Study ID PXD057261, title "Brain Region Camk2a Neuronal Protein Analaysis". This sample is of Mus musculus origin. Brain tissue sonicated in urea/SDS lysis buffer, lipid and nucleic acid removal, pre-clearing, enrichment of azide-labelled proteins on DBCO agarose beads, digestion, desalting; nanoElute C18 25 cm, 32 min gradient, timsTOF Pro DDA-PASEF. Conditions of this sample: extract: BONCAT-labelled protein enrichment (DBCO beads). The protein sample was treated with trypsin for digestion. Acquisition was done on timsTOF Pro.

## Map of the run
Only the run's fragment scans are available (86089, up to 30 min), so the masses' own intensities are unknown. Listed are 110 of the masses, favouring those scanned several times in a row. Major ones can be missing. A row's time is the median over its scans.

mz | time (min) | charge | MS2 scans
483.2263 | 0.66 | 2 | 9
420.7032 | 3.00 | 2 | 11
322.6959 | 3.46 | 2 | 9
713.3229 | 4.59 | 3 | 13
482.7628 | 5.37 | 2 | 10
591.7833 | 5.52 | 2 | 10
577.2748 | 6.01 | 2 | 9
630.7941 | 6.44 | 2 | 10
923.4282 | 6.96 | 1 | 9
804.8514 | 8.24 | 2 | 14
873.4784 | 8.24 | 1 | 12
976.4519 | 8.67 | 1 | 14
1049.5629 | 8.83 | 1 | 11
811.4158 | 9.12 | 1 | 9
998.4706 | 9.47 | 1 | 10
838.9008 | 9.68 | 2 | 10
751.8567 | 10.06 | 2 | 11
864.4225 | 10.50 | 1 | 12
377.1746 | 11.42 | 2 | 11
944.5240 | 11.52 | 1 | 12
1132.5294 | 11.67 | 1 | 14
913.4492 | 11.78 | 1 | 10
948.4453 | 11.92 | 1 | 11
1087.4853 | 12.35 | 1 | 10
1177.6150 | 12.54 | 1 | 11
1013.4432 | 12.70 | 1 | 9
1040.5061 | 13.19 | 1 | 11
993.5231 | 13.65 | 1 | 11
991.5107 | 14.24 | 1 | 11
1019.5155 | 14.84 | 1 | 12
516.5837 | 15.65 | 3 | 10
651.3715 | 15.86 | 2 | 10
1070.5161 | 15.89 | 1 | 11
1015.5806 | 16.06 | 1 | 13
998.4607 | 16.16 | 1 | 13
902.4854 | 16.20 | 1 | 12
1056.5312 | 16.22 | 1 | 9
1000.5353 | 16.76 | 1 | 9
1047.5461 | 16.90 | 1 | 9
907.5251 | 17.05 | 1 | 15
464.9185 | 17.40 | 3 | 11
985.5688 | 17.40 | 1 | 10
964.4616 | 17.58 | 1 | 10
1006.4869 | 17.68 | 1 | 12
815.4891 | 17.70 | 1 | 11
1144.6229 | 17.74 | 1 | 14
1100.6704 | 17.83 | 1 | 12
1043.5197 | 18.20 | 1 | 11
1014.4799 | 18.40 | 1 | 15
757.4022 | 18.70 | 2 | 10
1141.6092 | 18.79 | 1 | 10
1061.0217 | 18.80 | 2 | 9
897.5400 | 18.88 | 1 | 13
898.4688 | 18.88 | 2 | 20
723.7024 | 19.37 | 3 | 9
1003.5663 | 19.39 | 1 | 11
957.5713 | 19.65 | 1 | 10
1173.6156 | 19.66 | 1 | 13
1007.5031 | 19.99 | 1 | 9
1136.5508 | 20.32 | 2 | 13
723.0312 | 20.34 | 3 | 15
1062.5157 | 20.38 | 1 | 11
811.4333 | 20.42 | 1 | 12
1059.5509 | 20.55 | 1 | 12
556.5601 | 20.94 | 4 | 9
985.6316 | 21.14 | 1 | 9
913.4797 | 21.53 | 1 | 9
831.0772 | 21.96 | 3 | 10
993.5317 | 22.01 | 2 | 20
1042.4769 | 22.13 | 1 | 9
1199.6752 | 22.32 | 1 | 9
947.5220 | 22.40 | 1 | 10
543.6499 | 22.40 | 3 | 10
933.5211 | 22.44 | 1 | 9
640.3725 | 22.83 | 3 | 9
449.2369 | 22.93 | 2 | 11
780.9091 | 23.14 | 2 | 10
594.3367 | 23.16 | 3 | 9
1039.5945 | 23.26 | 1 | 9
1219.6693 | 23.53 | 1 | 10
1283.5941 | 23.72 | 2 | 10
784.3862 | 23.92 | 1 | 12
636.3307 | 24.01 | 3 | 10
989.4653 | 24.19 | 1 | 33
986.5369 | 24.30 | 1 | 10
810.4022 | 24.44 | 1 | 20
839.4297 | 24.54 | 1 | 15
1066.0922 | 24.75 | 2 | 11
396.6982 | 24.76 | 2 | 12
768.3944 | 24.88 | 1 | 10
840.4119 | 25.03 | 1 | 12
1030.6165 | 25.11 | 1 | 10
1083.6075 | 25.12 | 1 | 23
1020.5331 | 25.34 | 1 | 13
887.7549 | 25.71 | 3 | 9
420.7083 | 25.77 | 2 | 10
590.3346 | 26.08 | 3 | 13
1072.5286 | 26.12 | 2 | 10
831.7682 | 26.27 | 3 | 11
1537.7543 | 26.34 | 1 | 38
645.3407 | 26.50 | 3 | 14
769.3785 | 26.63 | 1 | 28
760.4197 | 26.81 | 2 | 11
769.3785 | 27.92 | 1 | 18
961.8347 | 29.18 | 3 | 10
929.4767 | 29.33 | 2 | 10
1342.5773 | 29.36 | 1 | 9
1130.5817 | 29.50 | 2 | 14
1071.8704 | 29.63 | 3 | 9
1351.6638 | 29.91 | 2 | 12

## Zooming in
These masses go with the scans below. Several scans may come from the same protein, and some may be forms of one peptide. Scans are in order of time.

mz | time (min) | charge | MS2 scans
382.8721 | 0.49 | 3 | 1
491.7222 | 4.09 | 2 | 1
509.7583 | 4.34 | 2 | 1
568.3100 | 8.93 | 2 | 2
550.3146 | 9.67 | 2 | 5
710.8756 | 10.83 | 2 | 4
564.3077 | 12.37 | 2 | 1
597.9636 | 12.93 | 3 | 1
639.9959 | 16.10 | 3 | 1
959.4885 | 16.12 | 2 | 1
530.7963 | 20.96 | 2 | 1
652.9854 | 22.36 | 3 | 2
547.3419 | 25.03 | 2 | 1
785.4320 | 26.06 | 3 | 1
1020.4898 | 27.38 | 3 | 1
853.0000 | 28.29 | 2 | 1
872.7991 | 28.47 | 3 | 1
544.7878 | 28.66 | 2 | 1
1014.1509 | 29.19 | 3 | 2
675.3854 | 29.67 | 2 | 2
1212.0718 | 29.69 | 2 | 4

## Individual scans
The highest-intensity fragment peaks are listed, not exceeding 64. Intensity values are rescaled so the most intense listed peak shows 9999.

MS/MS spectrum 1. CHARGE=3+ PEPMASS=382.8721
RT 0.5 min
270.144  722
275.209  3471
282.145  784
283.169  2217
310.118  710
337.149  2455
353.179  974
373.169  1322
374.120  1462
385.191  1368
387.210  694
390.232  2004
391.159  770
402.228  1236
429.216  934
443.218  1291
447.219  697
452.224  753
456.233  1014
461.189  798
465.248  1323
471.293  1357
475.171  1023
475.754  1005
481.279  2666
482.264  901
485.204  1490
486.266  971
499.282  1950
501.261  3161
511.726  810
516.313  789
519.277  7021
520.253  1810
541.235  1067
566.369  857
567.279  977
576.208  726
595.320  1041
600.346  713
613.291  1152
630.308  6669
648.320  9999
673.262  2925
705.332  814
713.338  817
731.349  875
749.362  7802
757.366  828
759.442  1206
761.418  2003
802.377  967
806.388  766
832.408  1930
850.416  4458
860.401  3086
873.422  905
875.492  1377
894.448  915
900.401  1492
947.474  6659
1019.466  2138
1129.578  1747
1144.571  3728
Labelled peaks:
* 270.144 = internal-APT
* 275.209 = y2+
* 373.169 = internal-EDK
* 374.120 = internal-EED
* 390.232 = y3+
* 461.189 = internal-TTEE
* 471.293 = a5+
* 481.279 = b5-H2O+
* 482.264 = b5-NH3+
* 499.282 = b5+
* 501.261 = y4-H2O+
* 519.277 = y4+
* 630.308 = y5-H2O+
* 648.320 = y5+
* 731.349 = y6-H2O+
* 749.362 = y6+
* 757.366 = b7+
* 832.408 = y7-H2O+
* 850.416 = y7+
* 947.474 = y8+
Call: KAPTTEEDKK - 99%
From: Eukaryotic translation initiation factor 3 subunit C (Eif3c, Q8R1B4)

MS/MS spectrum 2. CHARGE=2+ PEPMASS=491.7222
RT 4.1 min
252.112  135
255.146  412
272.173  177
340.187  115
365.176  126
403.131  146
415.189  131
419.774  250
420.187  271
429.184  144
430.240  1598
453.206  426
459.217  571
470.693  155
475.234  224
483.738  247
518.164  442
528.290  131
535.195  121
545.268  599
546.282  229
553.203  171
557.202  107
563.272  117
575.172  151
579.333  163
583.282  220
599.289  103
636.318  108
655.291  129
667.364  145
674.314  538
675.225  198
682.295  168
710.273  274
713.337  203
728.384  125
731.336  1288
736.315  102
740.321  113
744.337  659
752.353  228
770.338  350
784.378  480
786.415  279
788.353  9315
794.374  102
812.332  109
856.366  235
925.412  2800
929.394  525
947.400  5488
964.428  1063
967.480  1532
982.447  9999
Labelled peaks:
* 252.112 = b3+
* 255.146 = y2-NH3+
* 272.173 = y2+
* 430.240 = y4+
* 535.195 = b6-H2O+
* 545.268 = y5+
* 553.203 = b6+
* 674.314 = y6+
* 731.336 = y7+
* 770.338 = y8-H2O+
* 788.353 = y8+
* 925.412 = y9+
Call: GHGGEDGTPR - 99%
From: Ceramide synthase (Tlcd3b, Q7TNV1)

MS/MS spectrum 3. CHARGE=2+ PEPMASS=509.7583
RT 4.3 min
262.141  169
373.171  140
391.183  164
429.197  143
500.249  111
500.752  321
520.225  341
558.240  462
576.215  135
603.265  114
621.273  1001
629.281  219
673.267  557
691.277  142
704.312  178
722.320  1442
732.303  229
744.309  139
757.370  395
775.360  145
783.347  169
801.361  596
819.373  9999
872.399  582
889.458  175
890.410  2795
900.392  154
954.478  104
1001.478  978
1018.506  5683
Compared with scan 1, the neutral mass is about 128.09 Da lighter. The peaks in common include that scan's b7+. Shifted by that mass: scan 1's y3+ to 262.141 (y2+ here), y4+ to 391.183 (y3+ here), y5+ to 520.225 (y4+ here), y6+ to 621.273 (y5+ here), y7+ to 722.320 (y6+ here).
Labelled peaks:
* 262.141 = y2+
* 373.171 = y3-H2O+
* 391.183 = y3+
* 429.197 = internal-PTTE
* 500.752 = parent-H2O++
* 520.225 = y4+
* 558.240 = internal-PTTEE
* 603.265 = y5-H2O+
* 621.273 = y5+
* 673.267 = internal-PTTEED
* 704.312 = y6-H2O+
* 722.320 = y6+
* 757.370 = b7+
* 801.361 = y7-H2O+
* 819.373 = y7+
* 872.399 = b8+
* 890.410 = y8+
* 1018.506 = parent+
Call: KAPTTEEDK - 99%
From: Eukaryotic translation initiation factor 3 subunit C (Eif3c, Q8R1B4)

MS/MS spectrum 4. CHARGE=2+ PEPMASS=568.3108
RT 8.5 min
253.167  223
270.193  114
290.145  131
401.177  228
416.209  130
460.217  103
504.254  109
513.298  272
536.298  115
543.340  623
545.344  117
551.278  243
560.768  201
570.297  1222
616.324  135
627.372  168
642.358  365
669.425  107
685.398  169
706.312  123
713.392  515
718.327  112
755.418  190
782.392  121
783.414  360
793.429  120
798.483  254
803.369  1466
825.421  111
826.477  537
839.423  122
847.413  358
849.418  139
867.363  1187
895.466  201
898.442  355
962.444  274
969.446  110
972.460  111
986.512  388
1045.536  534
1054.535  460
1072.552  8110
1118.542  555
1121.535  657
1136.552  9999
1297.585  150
Labelled peaks: nothing assigned
Call: not identified

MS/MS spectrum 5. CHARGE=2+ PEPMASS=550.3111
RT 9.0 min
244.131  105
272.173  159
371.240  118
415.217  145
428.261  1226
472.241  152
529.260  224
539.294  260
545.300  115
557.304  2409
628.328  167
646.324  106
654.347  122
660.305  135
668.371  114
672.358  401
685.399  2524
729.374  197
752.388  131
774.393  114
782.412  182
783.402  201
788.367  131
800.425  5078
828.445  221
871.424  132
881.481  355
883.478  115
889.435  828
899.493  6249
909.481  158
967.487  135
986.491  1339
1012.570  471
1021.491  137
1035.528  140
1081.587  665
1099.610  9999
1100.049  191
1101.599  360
Labelled peaks:
* 244.131 = internal-DK
* 272.173 = y2+
* 371.240 = y3+
* 415.217 = b4+
* 428.261 = y4+
* 472.241 = internal-VDKE
* 539.294 = y5-H2O+
* 557.304 = y5+
* 654.347 = b6-H2O+
* 668.371 = y6-NH3+
* 672.358 = b6+
* 685.399 = y6+
* 729.374 = b7+
* 782.412 = y7-H2O+
* 783.402 = y7-NH3+
* 800.425 = y7+
* 828.445 = b8+
* 881.481 = y8-H2O+
* 899.493 = y8+
* 1012.570 = y9+
* 1099.610 = parent+
Call: SIVDKEGVPR - 99%
From: Eukaryotic translation initiation factor 3 subunit C (Eif3c, Q8R1B4)

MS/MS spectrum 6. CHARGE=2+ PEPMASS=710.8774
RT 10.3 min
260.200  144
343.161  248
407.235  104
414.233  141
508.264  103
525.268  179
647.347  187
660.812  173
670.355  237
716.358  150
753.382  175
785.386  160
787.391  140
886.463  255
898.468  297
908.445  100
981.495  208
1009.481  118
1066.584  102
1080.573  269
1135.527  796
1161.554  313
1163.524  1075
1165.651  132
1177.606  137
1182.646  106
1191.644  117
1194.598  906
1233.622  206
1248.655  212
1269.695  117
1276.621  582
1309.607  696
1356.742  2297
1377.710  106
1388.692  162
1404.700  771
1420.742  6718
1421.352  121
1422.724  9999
Labelled peaks:
* 260.200 = y2+
* 407.235 = y3+
* 716.358 = b6+
* 787.391 = b7+
* 886.463 = b8+
* 1161.554 = b10+
* 1420.742 = parent+
Call: RTVETEAVQM(+15.99)LK - 90%
From: Serine/threonine-protein phosphatase 2A 56 kDa regulatory subunit (Ppp2r5d, Q7TNL5)

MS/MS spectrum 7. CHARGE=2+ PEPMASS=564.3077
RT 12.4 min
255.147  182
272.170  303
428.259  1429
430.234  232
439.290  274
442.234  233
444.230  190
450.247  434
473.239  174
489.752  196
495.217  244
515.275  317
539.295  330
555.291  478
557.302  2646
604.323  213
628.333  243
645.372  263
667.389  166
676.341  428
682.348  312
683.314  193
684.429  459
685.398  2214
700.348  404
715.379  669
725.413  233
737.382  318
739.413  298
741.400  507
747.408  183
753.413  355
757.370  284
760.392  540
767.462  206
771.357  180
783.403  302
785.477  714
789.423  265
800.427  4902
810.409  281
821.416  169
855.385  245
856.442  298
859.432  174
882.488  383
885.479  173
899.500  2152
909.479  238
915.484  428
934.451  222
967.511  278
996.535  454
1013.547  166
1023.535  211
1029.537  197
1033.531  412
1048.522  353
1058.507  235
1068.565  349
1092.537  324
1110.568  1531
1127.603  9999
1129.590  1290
Against scan 5, this peptide measures about 27.99 Da heavier. Recurring here: that scan's y2+, y4+, y5+, y6+, y7+ and y8+. Shifted by that mass: that scan's b6+ to 700.348, b7+ to 757.370, b8+ to 856.442.
Labelled peaks:
* 255.147 = y2-NH3+
* 272.170 = y2+
* 428.259 = y4+
* 450.247 = y8++
* 539.295 = y5-H2O+
* 555.291 = parent-H2O++
* 557.302 = y5+
* 667.389 = y6-H2O+
* 682.348 = b6-H2O+
* 683.314 = b6-NH3+
* 685.398 = y6+
* 700.348 = b6+
* 757.370 = b7+
* 783.403 = y7-NH3+
* 800.427 = y7+
* 856.442 = b8+
* 899.500 = y8+
* 1127.603 = parent+
Call: (+27.99)-SIVDKEGVPR - 80%; S(+27.99)IVDKEGVPR - 5%
From: Eukaryotic translation initiation factor 3 subunit C (Eif3c, Q8R1B4)

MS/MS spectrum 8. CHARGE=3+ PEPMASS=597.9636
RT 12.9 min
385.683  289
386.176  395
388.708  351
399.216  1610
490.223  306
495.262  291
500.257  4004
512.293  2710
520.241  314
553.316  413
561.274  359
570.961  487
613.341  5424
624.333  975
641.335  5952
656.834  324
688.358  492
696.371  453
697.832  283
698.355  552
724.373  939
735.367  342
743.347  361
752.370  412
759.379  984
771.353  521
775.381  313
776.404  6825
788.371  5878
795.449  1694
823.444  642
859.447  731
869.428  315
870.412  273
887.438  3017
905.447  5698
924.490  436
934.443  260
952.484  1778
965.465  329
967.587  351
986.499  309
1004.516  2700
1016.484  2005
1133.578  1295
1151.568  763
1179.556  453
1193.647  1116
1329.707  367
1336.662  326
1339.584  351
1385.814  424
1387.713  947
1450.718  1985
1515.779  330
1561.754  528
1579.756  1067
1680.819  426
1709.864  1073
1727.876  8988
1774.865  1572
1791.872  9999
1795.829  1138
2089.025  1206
Labelled peaks:
* 385.683 = b7-H2O++
* 386.176 = b7-NH3++
* 388.708 = y6++
* 495.262 = b5-NH3+
* 500.257 = y4+
* 512.293 = b5+
* 613.341 = y5+
* 641.335 = b6+
* 724.373 = b7-CH4SO+
* 759.379 = y6-NH3+
* 771.353 = b7-NH3+
* 776.404 = y6+
* 788.371 = b7+
* 823.444 = b8-CH4SO+
* 859.447 = a8+
* 869.428 = b8-H2O+
* 870.412 = b8-NH3+
* 887.438 = b8+
* 905.447 = y7+
* 952.484 = b9-CH4SO+
* 986.499 = y8-H2O+
* 1004.516 = y8+
* 1016.484 = b9+
* 1179.556 = b10+
* 1791.872 = parent+
Call: RAGLNEM(+15.99)VEYITHSR - 99%
From: Serine/threonine-protein phosphatase 2A 56 kDa regulatory subunit (Ppp2r5d, Q7TNL5)

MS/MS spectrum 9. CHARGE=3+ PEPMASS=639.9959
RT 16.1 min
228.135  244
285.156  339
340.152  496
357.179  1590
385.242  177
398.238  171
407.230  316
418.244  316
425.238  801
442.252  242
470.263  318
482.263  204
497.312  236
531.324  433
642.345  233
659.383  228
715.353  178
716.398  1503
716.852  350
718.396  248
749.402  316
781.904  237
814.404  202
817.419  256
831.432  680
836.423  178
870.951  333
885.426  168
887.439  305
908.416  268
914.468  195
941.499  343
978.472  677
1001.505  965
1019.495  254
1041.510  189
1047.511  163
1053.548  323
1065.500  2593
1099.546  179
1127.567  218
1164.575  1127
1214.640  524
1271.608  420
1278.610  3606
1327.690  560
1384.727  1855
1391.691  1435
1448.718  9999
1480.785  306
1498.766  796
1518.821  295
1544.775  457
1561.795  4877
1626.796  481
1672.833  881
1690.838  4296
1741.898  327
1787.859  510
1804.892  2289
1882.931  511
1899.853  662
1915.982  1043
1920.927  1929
Labelled peaks:
* 228.135 = b2+
* 285.156 = internal-GLN
* 340.152 = b3-NH3+
* 357.179 = b3+
* 398.238 = internal-IGLN
* 418.244 = y3+
* 470.263 = b4+
* 531.324 = y4+
* 642.345 = y5-NH3+
* 659.383 = y5+
* 716.398 = y6+
* 814.404 = y7-NH3+
* 831.432 = y7+
* 914.468 = y8-CH4SO+
* 978.472 = y8+
* 1001.505 = y9-CH4SO+
* 1065.500 = y9+
* 1164.575 = y10+
* 1278.610 = y11+
* 1327.690 = y12-CH4SO+
* 1384.727 = y13-CH4SO+
* 1391.691 = y12+
* 1448.718 = y13+
* 1544.775 = y14-NH3+
* 1561.795 = y14+
* 1672.833 = y15-H2O+
* 1690.838 = y15+
* 1787.859 = y16-NH3+
* 1804.892 = y16+
Call: LNEIGLNVSM(+15.99)DGQLKDR - 99%
From: Isoform 4 of Microtubule-associated protein 4 (Map4, P27546-4) (or a close relative)

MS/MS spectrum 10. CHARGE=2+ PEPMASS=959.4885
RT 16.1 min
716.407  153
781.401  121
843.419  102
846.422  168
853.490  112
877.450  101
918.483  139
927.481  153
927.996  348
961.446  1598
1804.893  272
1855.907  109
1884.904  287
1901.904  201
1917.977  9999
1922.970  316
Labelled peaks:
* 716.407 = y6+
* 781.401 = y14++
* 853.490 = b8+
* 961.446 = y8-NH3+
* 1804.893 = y16+
* 1917.977 = parent+
Call: LNEIGLNVSM(+15.99)DGQLKDR - 90%
From: Isoform 4 of Microtubule-associated protein 4 (Map4, P27546-4) (or a close relative)

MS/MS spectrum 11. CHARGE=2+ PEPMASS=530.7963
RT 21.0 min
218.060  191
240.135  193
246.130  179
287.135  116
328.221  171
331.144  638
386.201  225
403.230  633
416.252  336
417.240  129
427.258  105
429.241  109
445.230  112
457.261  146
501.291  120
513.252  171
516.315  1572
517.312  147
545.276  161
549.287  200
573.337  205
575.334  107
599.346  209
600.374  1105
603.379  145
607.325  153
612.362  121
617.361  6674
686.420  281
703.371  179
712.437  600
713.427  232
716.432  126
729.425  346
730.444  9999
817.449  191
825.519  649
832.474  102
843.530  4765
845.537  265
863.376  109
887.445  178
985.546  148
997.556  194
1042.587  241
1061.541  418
Labelled peaks:
* 218.060 = b2+
* 287.135 = y2-NH3+
* 328.221 = internal-ILT
* 331.144 = b3+
* 386.201 = y3-NH3+
* 403.230 = y3+
* 516.315 = y4+
* 545.276 = b5+
* 599.346 = y5-H2O+
* 617.361 = y5+
* 712.437 = y6-H2O+
* 713.427 = y6-NH3+
* 730.444 = y6+
* 825.519 = y7-H2O+
* 843.530 = y7+
* 985.546 = y8-H2O+
Call: GC(+57.02)ILTLVER - 99%
From: Eukaryotic translation initiation factor 3 subunit C (Eif3c, Q8R1B4)

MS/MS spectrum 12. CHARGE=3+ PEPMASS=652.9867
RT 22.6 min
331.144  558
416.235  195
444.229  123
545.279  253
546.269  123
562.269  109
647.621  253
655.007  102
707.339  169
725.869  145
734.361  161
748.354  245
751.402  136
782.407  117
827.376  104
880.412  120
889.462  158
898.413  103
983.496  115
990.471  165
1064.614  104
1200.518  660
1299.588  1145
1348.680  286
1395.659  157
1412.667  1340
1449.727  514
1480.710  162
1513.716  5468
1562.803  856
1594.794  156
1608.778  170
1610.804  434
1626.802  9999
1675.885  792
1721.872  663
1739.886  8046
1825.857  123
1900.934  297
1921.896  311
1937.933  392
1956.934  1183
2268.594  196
Compared with scan 11, the neutral mass is about 896.36 Da heavier. Shared peaks include that scan's b3+ and b5+. Shifted by that mass: that scan's y3+ to 1299.588 (y10+ here), y4+ to 1412.667 (y11+ here), y5+ to 1513.716 (y12+ here), y6+ to 1626.802 (y13+ here), y7+ to 1739.886 (y14+ here).
Labelled peaks:
* 331.144 = b3+
* 416.235 = a4+
* 444.229 = b4+
* 545.279 = b5+
* 748.354 = y12-H2O++
* 1200.518 = y9+
* 1299.588 = y10+
* 1348.680 = y11-CH4SO+
* 1412.667 = y11+
* 1449.727 = y12-CH4SO+
* 1513.716 = y12+
* 1562.803 = y13-CH4SO+
* 1608.778 = y13-H2O+
* 1626.802 = y13+
* 1675.885 = y14-CH4SO+
* 1721.872 = y14-H2O+
* 1739.886 = y14+
* 1956.934 = parent+
Call: GC(+57.02)ILTLVERM(+15.99)DEEFTK - 90%
From: Eukaryotic translation initiation factor 3 subunit C (Eif3c, Q8R1B4)

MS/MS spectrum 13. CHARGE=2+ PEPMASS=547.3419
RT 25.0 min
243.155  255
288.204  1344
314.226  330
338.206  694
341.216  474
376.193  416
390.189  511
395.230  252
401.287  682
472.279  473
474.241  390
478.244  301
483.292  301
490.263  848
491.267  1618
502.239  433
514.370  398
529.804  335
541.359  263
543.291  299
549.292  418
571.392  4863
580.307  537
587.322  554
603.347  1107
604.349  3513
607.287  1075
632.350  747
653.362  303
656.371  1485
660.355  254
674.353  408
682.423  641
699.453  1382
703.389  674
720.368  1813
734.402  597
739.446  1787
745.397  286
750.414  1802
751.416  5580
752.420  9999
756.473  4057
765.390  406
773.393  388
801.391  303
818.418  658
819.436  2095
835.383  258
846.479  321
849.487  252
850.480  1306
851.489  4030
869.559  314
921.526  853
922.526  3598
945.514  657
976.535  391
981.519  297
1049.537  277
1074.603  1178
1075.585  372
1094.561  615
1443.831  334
Labelled peaks:
* 288.204 = y2+
* 338.206 = b3+
* 395.230 = b4+
* 401.287 = y3+
* 514.370 = y4+
* 571.392 = y5+
* 580.307 = b6+
* 682.423 = y6-NH3+
* 699.453 = y6+
* 739.446 = y7-NH3+
* 756.473 = y7+
* 869.559 = y8+
Call: (-18.01)-ELLGQGLLLR - 70%
From: Eukaryotic translation initiation factor 3 subunit C (Eif3c, Q8R1B4), if the peptide is right

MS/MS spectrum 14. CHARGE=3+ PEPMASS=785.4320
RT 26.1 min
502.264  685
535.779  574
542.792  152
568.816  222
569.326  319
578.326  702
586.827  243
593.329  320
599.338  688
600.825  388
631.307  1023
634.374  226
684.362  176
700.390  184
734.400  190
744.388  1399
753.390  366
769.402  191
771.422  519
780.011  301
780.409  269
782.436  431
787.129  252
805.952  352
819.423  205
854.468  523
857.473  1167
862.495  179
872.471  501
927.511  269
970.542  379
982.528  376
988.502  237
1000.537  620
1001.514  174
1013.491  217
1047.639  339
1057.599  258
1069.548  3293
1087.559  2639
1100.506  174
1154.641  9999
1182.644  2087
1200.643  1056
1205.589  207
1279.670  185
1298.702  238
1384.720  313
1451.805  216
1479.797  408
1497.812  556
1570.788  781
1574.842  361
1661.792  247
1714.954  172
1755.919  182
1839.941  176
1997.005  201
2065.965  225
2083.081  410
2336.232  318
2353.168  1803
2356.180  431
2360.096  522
Labelled peaks:
* 502.264 = y4+
* 568.816 = y10-H2O++
* 599.338 = b5+
* 600.825 = b11++
* 631.307 = y5+
* 634.374 = y11++
* 684.362 = b13-NH3++
* 700.390 = b6+
* 744.388 = y6+
* 771.422 = b7+
* 805.952 = b15++
* 854.468 = b8-H2O+
* 857.473 = y7+
* 862.495 = b16++
* 872.471 = b8+
* 970.542 = y8+
* 982.528 = b9-H2O+
* 1000.537 = b9+
* 1057.599 = y9+
* 1069.548 = b10-H2O+
* 1087.559 = b10+
* 1154.641 = y10+
* 1182.644 = b11-H2O+
* 1200.643 = b11+
* 1279.670 = b12-H2O+
* 1384.720 = b13+
* 1479.797 = b14-H2O+
* 1497.812 = b14+
Call: KEIEVTATQSIPSLLLEETPR - 99%
From: Isoform 4 of Microtubule-associated protein 4 (Map4, P27546-4) (or a close relative)

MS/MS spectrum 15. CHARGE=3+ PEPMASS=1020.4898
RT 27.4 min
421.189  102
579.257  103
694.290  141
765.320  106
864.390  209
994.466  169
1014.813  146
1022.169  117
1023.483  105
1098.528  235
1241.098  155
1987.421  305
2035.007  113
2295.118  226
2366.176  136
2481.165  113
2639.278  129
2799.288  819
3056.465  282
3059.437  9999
Labelled peaks:
* 421.189 = b3+
* 579.257 = b5+
* 694.290 = b6+
* 765.320 = b7+
* 864.390 = b8+
* 1014.813 = parent-NH3+++
* 1098.528 = y19++
* 1241.098 = y22++
* 2295.118 = y20+
* 2366.176 = y21+
* 2481.165 = y22+
* 2639.278 = y24+
* 2799.288 = y25+
* 3059.437 = parent+
Call: LFC(+57.02)SADAVC(+57.02)FDVDSTVIREEGIDELAK - 60%
From: Phosphoserine phosphatase (Psph, Q99LS3), if the peptide is right

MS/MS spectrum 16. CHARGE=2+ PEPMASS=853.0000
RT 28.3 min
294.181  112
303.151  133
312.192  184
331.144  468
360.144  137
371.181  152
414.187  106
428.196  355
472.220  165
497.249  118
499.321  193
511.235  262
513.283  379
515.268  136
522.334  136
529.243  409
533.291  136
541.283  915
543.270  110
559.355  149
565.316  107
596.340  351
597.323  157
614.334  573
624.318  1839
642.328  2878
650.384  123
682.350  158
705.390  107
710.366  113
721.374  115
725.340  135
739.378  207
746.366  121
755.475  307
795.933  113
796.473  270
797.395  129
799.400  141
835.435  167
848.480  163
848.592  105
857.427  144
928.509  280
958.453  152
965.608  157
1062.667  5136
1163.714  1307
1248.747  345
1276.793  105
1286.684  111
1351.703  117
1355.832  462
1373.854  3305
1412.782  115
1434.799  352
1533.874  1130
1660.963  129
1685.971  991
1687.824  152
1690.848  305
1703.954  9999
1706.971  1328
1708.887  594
Labelled peaks: nothing assigned
Call: no peptide assigned
Several fragments fit a peptide of similar m/z: IGC(+57.02)PLTPLPPVSIAIR, charge 2, m/z 852.50; its peaks: b3+ 331.144, b4+ 428.196, b5+ 541.283, y5+ 559.355, b6+ 642.328, b7+ 739.378, y7+ 755.475, y9+ 965.608, y10+ 1062.667, y11+ 1163.714, y12+ 1276.793, y13+ 1373.854, y14+ 1533.874

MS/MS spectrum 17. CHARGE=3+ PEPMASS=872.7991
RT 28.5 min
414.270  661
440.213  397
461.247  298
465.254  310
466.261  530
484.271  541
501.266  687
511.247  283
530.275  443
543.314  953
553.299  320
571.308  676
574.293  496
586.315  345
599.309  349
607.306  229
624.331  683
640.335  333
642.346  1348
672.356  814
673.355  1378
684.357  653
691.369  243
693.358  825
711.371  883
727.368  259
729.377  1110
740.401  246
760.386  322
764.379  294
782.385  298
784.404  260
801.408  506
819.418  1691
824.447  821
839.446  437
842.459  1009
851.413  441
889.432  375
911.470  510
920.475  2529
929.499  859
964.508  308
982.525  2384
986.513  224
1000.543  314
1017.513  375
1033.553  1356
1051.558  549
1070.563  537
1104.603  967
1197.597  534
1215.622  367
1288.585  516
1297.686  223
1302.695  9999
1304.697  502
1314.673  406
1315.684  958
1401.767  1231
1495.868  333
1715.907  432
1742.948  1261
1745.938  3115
Labelled peaks:
* 414.270 = y4+
* 440.213 = b5-H2O+
* 543.314 = y5+
* 553.299 = b6-H2O+
* 571.308 = b6+
* 624.331 = b7-H2O+
* 642.346 = b7+
* 672.356 = y6+
* 711.371 = b8-H2O+
* 729.377 = b8+
* 801.408 = y7-H2O+
* 819.418 = y7+
* 824.447 = b9-H2O+
* 842.459 = b9+
* 911.470 = b10-H2O+
* 920.475 = y8+
* 929.499 = b10+
* 982.525 = b11-H2O+
* 1000.543 = b11+
* 1033.553 = y9+
* 1104.603 = y10+
* 1197.597 = b13-H2O+
* 1215.622 = b13+
* 1297.686 = b14-NH3+
* 1302.695 = y12+
* 1314.673 = b14+
* 1401.767 = y13+
Call: LSAGELASLSASQVPTALTFEEPVAK - 99%
From: Isoform 4 of Microtubule-associated protein 4 (Map4, P27546-4) (or a close relative)

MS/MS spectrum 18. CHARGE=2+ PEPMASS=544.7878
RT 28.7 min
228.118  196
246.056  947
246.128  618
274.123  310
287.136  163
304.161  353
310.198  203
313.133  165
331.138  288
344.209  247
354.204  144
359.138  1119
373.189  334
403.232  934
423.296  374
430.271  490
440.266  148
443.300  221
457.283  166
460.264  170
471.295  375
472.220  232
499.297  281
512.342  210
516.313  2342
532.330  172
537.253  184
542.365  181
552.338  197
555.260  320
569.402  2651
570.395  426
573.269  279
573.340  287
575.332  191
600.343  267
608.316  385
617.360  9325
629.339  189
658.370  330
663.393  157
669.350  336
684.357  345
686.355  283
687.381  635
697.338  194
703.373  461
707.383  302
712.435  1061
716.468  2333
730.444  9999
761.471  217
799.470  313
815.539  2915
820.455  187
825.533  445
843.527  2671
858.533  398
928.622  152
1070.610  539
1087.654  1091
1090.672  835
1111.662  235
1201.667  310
Relative to scan 11, this peptide measures about 27.98 Da heavier. Recurring here: that scan's y3+, y4+, y5+, y6+ and y7+. Moved by the same mass: scan 11's b5+ to 573.269.
Labelled peaks:
* 246.056 = b2+
* 246.128 = internal-C(+57.02)I-CO
* 274.123 = internal-C(+57.02)I
* 287.136 = y2-NH3+
* 304.161 = y2+
* 359.138 = b3+
* 403.232 = y3+
* 472.220 = b4+
* 516.313 = y4+
* 555.260 = b5-H2O+
* 573.269 = b5+
* 617.360 = y5+
* 686.355 = b6+
* 712.435 = y6-H2O+
* 730.444 = y6+
* 843.527 = y7+
Call: (+27.99)-GC(+57.02)ILTLVER - 85%
From: Eukaryotic translation initiation factor 3 subunit C (Eif3c, Q8R1B4)

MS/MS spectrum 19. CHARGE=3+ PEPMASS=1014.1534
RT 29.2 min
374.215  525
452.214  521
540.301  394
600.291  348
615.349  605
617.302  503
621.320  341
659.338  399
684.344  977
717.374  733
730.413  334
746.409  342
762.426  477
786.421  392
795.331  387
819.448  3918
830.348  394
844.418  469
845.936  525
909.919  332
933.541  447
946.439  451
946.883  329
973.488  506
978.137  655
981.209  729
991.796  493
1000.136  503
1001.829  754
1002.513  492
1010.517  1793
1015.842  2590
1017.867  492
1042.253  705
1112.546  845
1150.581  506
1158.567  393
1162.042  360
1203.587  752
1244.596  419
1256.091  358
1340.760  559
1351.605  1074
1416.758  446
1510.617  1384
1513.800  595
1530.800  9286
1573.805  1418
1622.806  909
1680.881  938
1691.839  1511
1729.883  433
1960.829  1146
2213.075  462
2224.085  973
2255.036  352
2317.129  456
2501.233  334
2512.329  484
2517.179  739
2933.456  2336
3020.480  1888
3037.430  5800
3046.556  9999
Labelled peaks:
* 374.215 = b3+
* 452.214 = internal-PPADA
* 540.301 = y10++
* 615.349 = y6+
* 659.338 = b6+
* 717.374 = y14++
* 762.426 = y7+
* 819.448 = y8+
* 845.936 = y16++
* 1510.617 = b14+
* 1513.800 = y15-NH3+
* 1530.800 = y15+
Call: IIM(+15.99)IGDGATDM(+15.99)EAC(+57.02)PPADAFIGFGGNVIR - 90%
From: Phosphoserine phosphatase (Psph, Q99LS3)

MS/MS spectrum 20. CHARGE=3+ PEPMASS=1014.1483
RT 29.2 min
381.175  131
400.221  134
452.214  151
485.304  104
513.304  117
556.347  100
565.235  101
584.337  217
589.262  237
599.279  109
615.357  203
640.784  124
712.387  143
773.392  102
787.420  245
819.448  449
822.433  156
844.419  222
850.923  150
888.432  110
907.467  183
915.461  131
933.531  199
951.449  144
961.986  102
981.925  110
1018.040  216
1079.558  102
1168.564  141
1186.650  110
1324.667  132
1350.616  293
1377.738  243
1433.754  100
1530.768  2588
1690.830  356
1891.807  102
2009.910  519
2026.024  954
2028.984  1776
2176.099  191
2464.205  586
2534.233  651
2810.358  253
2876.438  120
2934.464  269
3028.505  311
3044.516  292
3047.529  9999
Labelled peaks:
* 615.357 = y6+
* 819.448 = y8+
* 1433.754 = y14+
* 1690.830 = y16+
Call: IIM(+15.99)IGDGATDM(+15.99)EAC(+57.02)PPADAFIGFGGNVIR - 60%
From: Phosphoserine phosphatase (Psph, Q99LS3), if the peptide is right

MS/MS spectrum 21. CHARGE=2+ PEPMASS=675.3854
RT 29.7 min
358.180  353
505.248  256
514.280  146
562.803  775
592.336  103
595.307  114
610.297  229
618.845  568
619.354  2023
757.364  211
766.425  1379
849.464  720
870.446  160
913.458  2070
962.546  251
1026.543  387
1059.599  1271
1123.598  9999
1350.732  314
Labelled peaks:
* 358.180 = internal-PIM(+15.99)
* 505.248 = internal-PIM(+15.99)F
* 618.845 = y10++
* 619.354 = y5+
* 766.425 = y6+
* 849.464 = y7-CH4SO+
* 913.458 = y7+
* 962.546 = y8-CH4SO+
* 1026.543 = y8+
* 1059.599 = y9-CH4SO+
* 1123.598 = y9+
Call: ILPIM(+15.99)FPALYR - 99%
From: Serine/threonine-protein phosphatase 2A 56 kDa regulatory subunit (Ppp2r5d, Q7TNL5)

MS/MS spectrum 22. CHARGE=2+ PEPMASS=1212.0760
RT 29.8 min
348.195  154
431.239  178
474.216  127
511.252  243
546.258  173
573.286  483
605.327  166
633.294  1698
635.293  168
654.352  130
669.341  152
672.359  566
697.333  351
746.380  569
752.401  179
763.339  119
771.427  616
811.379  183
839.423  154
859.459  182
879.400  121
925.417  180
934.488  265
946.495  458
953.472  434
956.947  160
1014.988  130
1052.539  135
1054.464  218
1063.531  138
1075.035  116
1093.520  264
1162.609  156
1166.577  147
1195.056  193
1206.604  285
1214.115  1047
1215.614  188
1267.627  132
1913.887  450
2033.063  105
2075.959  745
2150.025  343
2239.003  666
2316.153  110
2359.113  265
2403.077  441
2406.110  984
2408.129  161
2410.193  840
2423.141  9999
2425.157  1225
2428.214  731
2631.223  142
Labelled peaks:
* 348.195 = b3+
* 431.239 = y4+
* 511.252 = b4+
* 546.258 = y5+
* 633.294 = y6+
* 669.341 = a5+
* 697.333 = b5+
* 746.380 = y7+
* 811.379 = b6+
* 859.459 = y8+
* 925.417 = b7+
* 946.495 = y9+
* 956.947 = y16++
* 1054.464 = b8+
* 1093.520 = y10+
* 1206.604 = y11+
* 2075.959 = y17+
* 2239.003 = y18+
* 2423.141 = parent+
Call: ALYYWNNEYIM(+15.99)SLISDNAAR - 99%
From: Serine/threonine-protein phosphatase 2A 56 kDa regulatory subunit (Ppp2r5d, Q7TNL5)

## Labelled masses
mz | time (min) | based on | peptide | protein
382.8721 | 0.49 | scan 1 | KAPTTEEDKK | Eif3c
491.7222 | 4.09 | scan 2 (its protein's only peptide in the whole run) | GHGGEDGTPR | Tlcd3b (rests on one peptide)
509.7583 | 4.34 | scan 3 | KAPTTEEDK | Eif3c
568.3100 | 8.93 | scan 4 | unlabelled | -
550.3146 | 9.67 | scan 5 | SIVDKEGVPR | Eif3c
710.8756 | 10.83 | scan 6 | RTVETEAVQM(+15.99)LK | Ppp2r5d
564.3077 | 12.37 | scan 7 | (+27.99)-SIVDKEGVPR (site uncertain) | Eif3c
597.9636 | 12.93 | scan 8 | RAGLNEM(+15.99)VEYITHSR | Ppp2r5d
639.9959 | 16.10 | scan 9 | LNEIGLNVSM(+15.99)DGQLKDR | Map4 (or a close relative)
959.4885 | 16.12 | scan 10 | LNEIGLNVSM(+15.99)DGQLKDR | Map4 (or a close relative)
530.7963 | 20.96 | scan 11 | GC(+57.02)ILTLVER | Eif3c
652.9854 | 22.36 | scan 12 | GC(+57.02)ILTLVERM(+15.99)DEEFTK | Eif3c
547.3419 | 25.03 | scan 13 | (-18.01)-ELLGQGLLLR (uncertain) | Eif3c, if the peptide is right
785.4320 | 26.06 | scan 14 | KEIEVTATQSIPSLLLEETPR | Map4 (or a close relative)
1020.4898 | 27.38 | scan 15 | LFC(+57.02)SADAVC(+57.02)FDVDSTVIREEGIDELAK (uncertain) | Psph, if the peptide is right
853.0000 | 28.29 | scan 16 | unlabelled | -
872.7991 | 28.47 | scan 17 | LSAGELASLSASQVPTALTFEEPVAK | Map4 (or a close relative)
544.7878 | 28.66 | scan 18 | (+27.99)-GC(+57.02)ILTLVER | Eif3c
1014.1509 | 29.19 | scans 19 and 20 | IIM(+15.99)IGDGATDM(+15.99)EAC(+57.02)PPADAFIGFGGNVIR | Psph
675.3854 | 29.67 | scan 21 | ILPIM(+15.99)FPALYR | Ppp2r5d
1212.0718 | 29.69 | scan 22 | ALYYWNNEYIM(+15.99)SLISDNAAR | Ppp2r5d

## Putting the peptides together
- Scans 1, 3, 5, 7, 11, 12 and 18: 5 peptides of Eukaryotic translation initiation factor 3 subunit C (Eif3c, Q8R1B4). These scans cover residues 95-104, 257-266 and 440-455 of its 911 residues. Scan 13 may belong here too.
- Scans 6, 8, 21 and 22: 4 peptides of Serine/threonine-protein phosphatase 2A 56 kDa regulatory subunit (Ppp2r5d, Q7TNL5). These scans cover residues 139-153, 415-445 and 542-553 of its 595 residues.
- Scans 9, 10, 14 and 17: 3 peptides of Isoform 4 of Microtubule-associated protein 4 (Map4, P27546-4). These scans cover residues 52-68, 365-390 and 463-483 of its 902 residues. Each could also come from a close relative.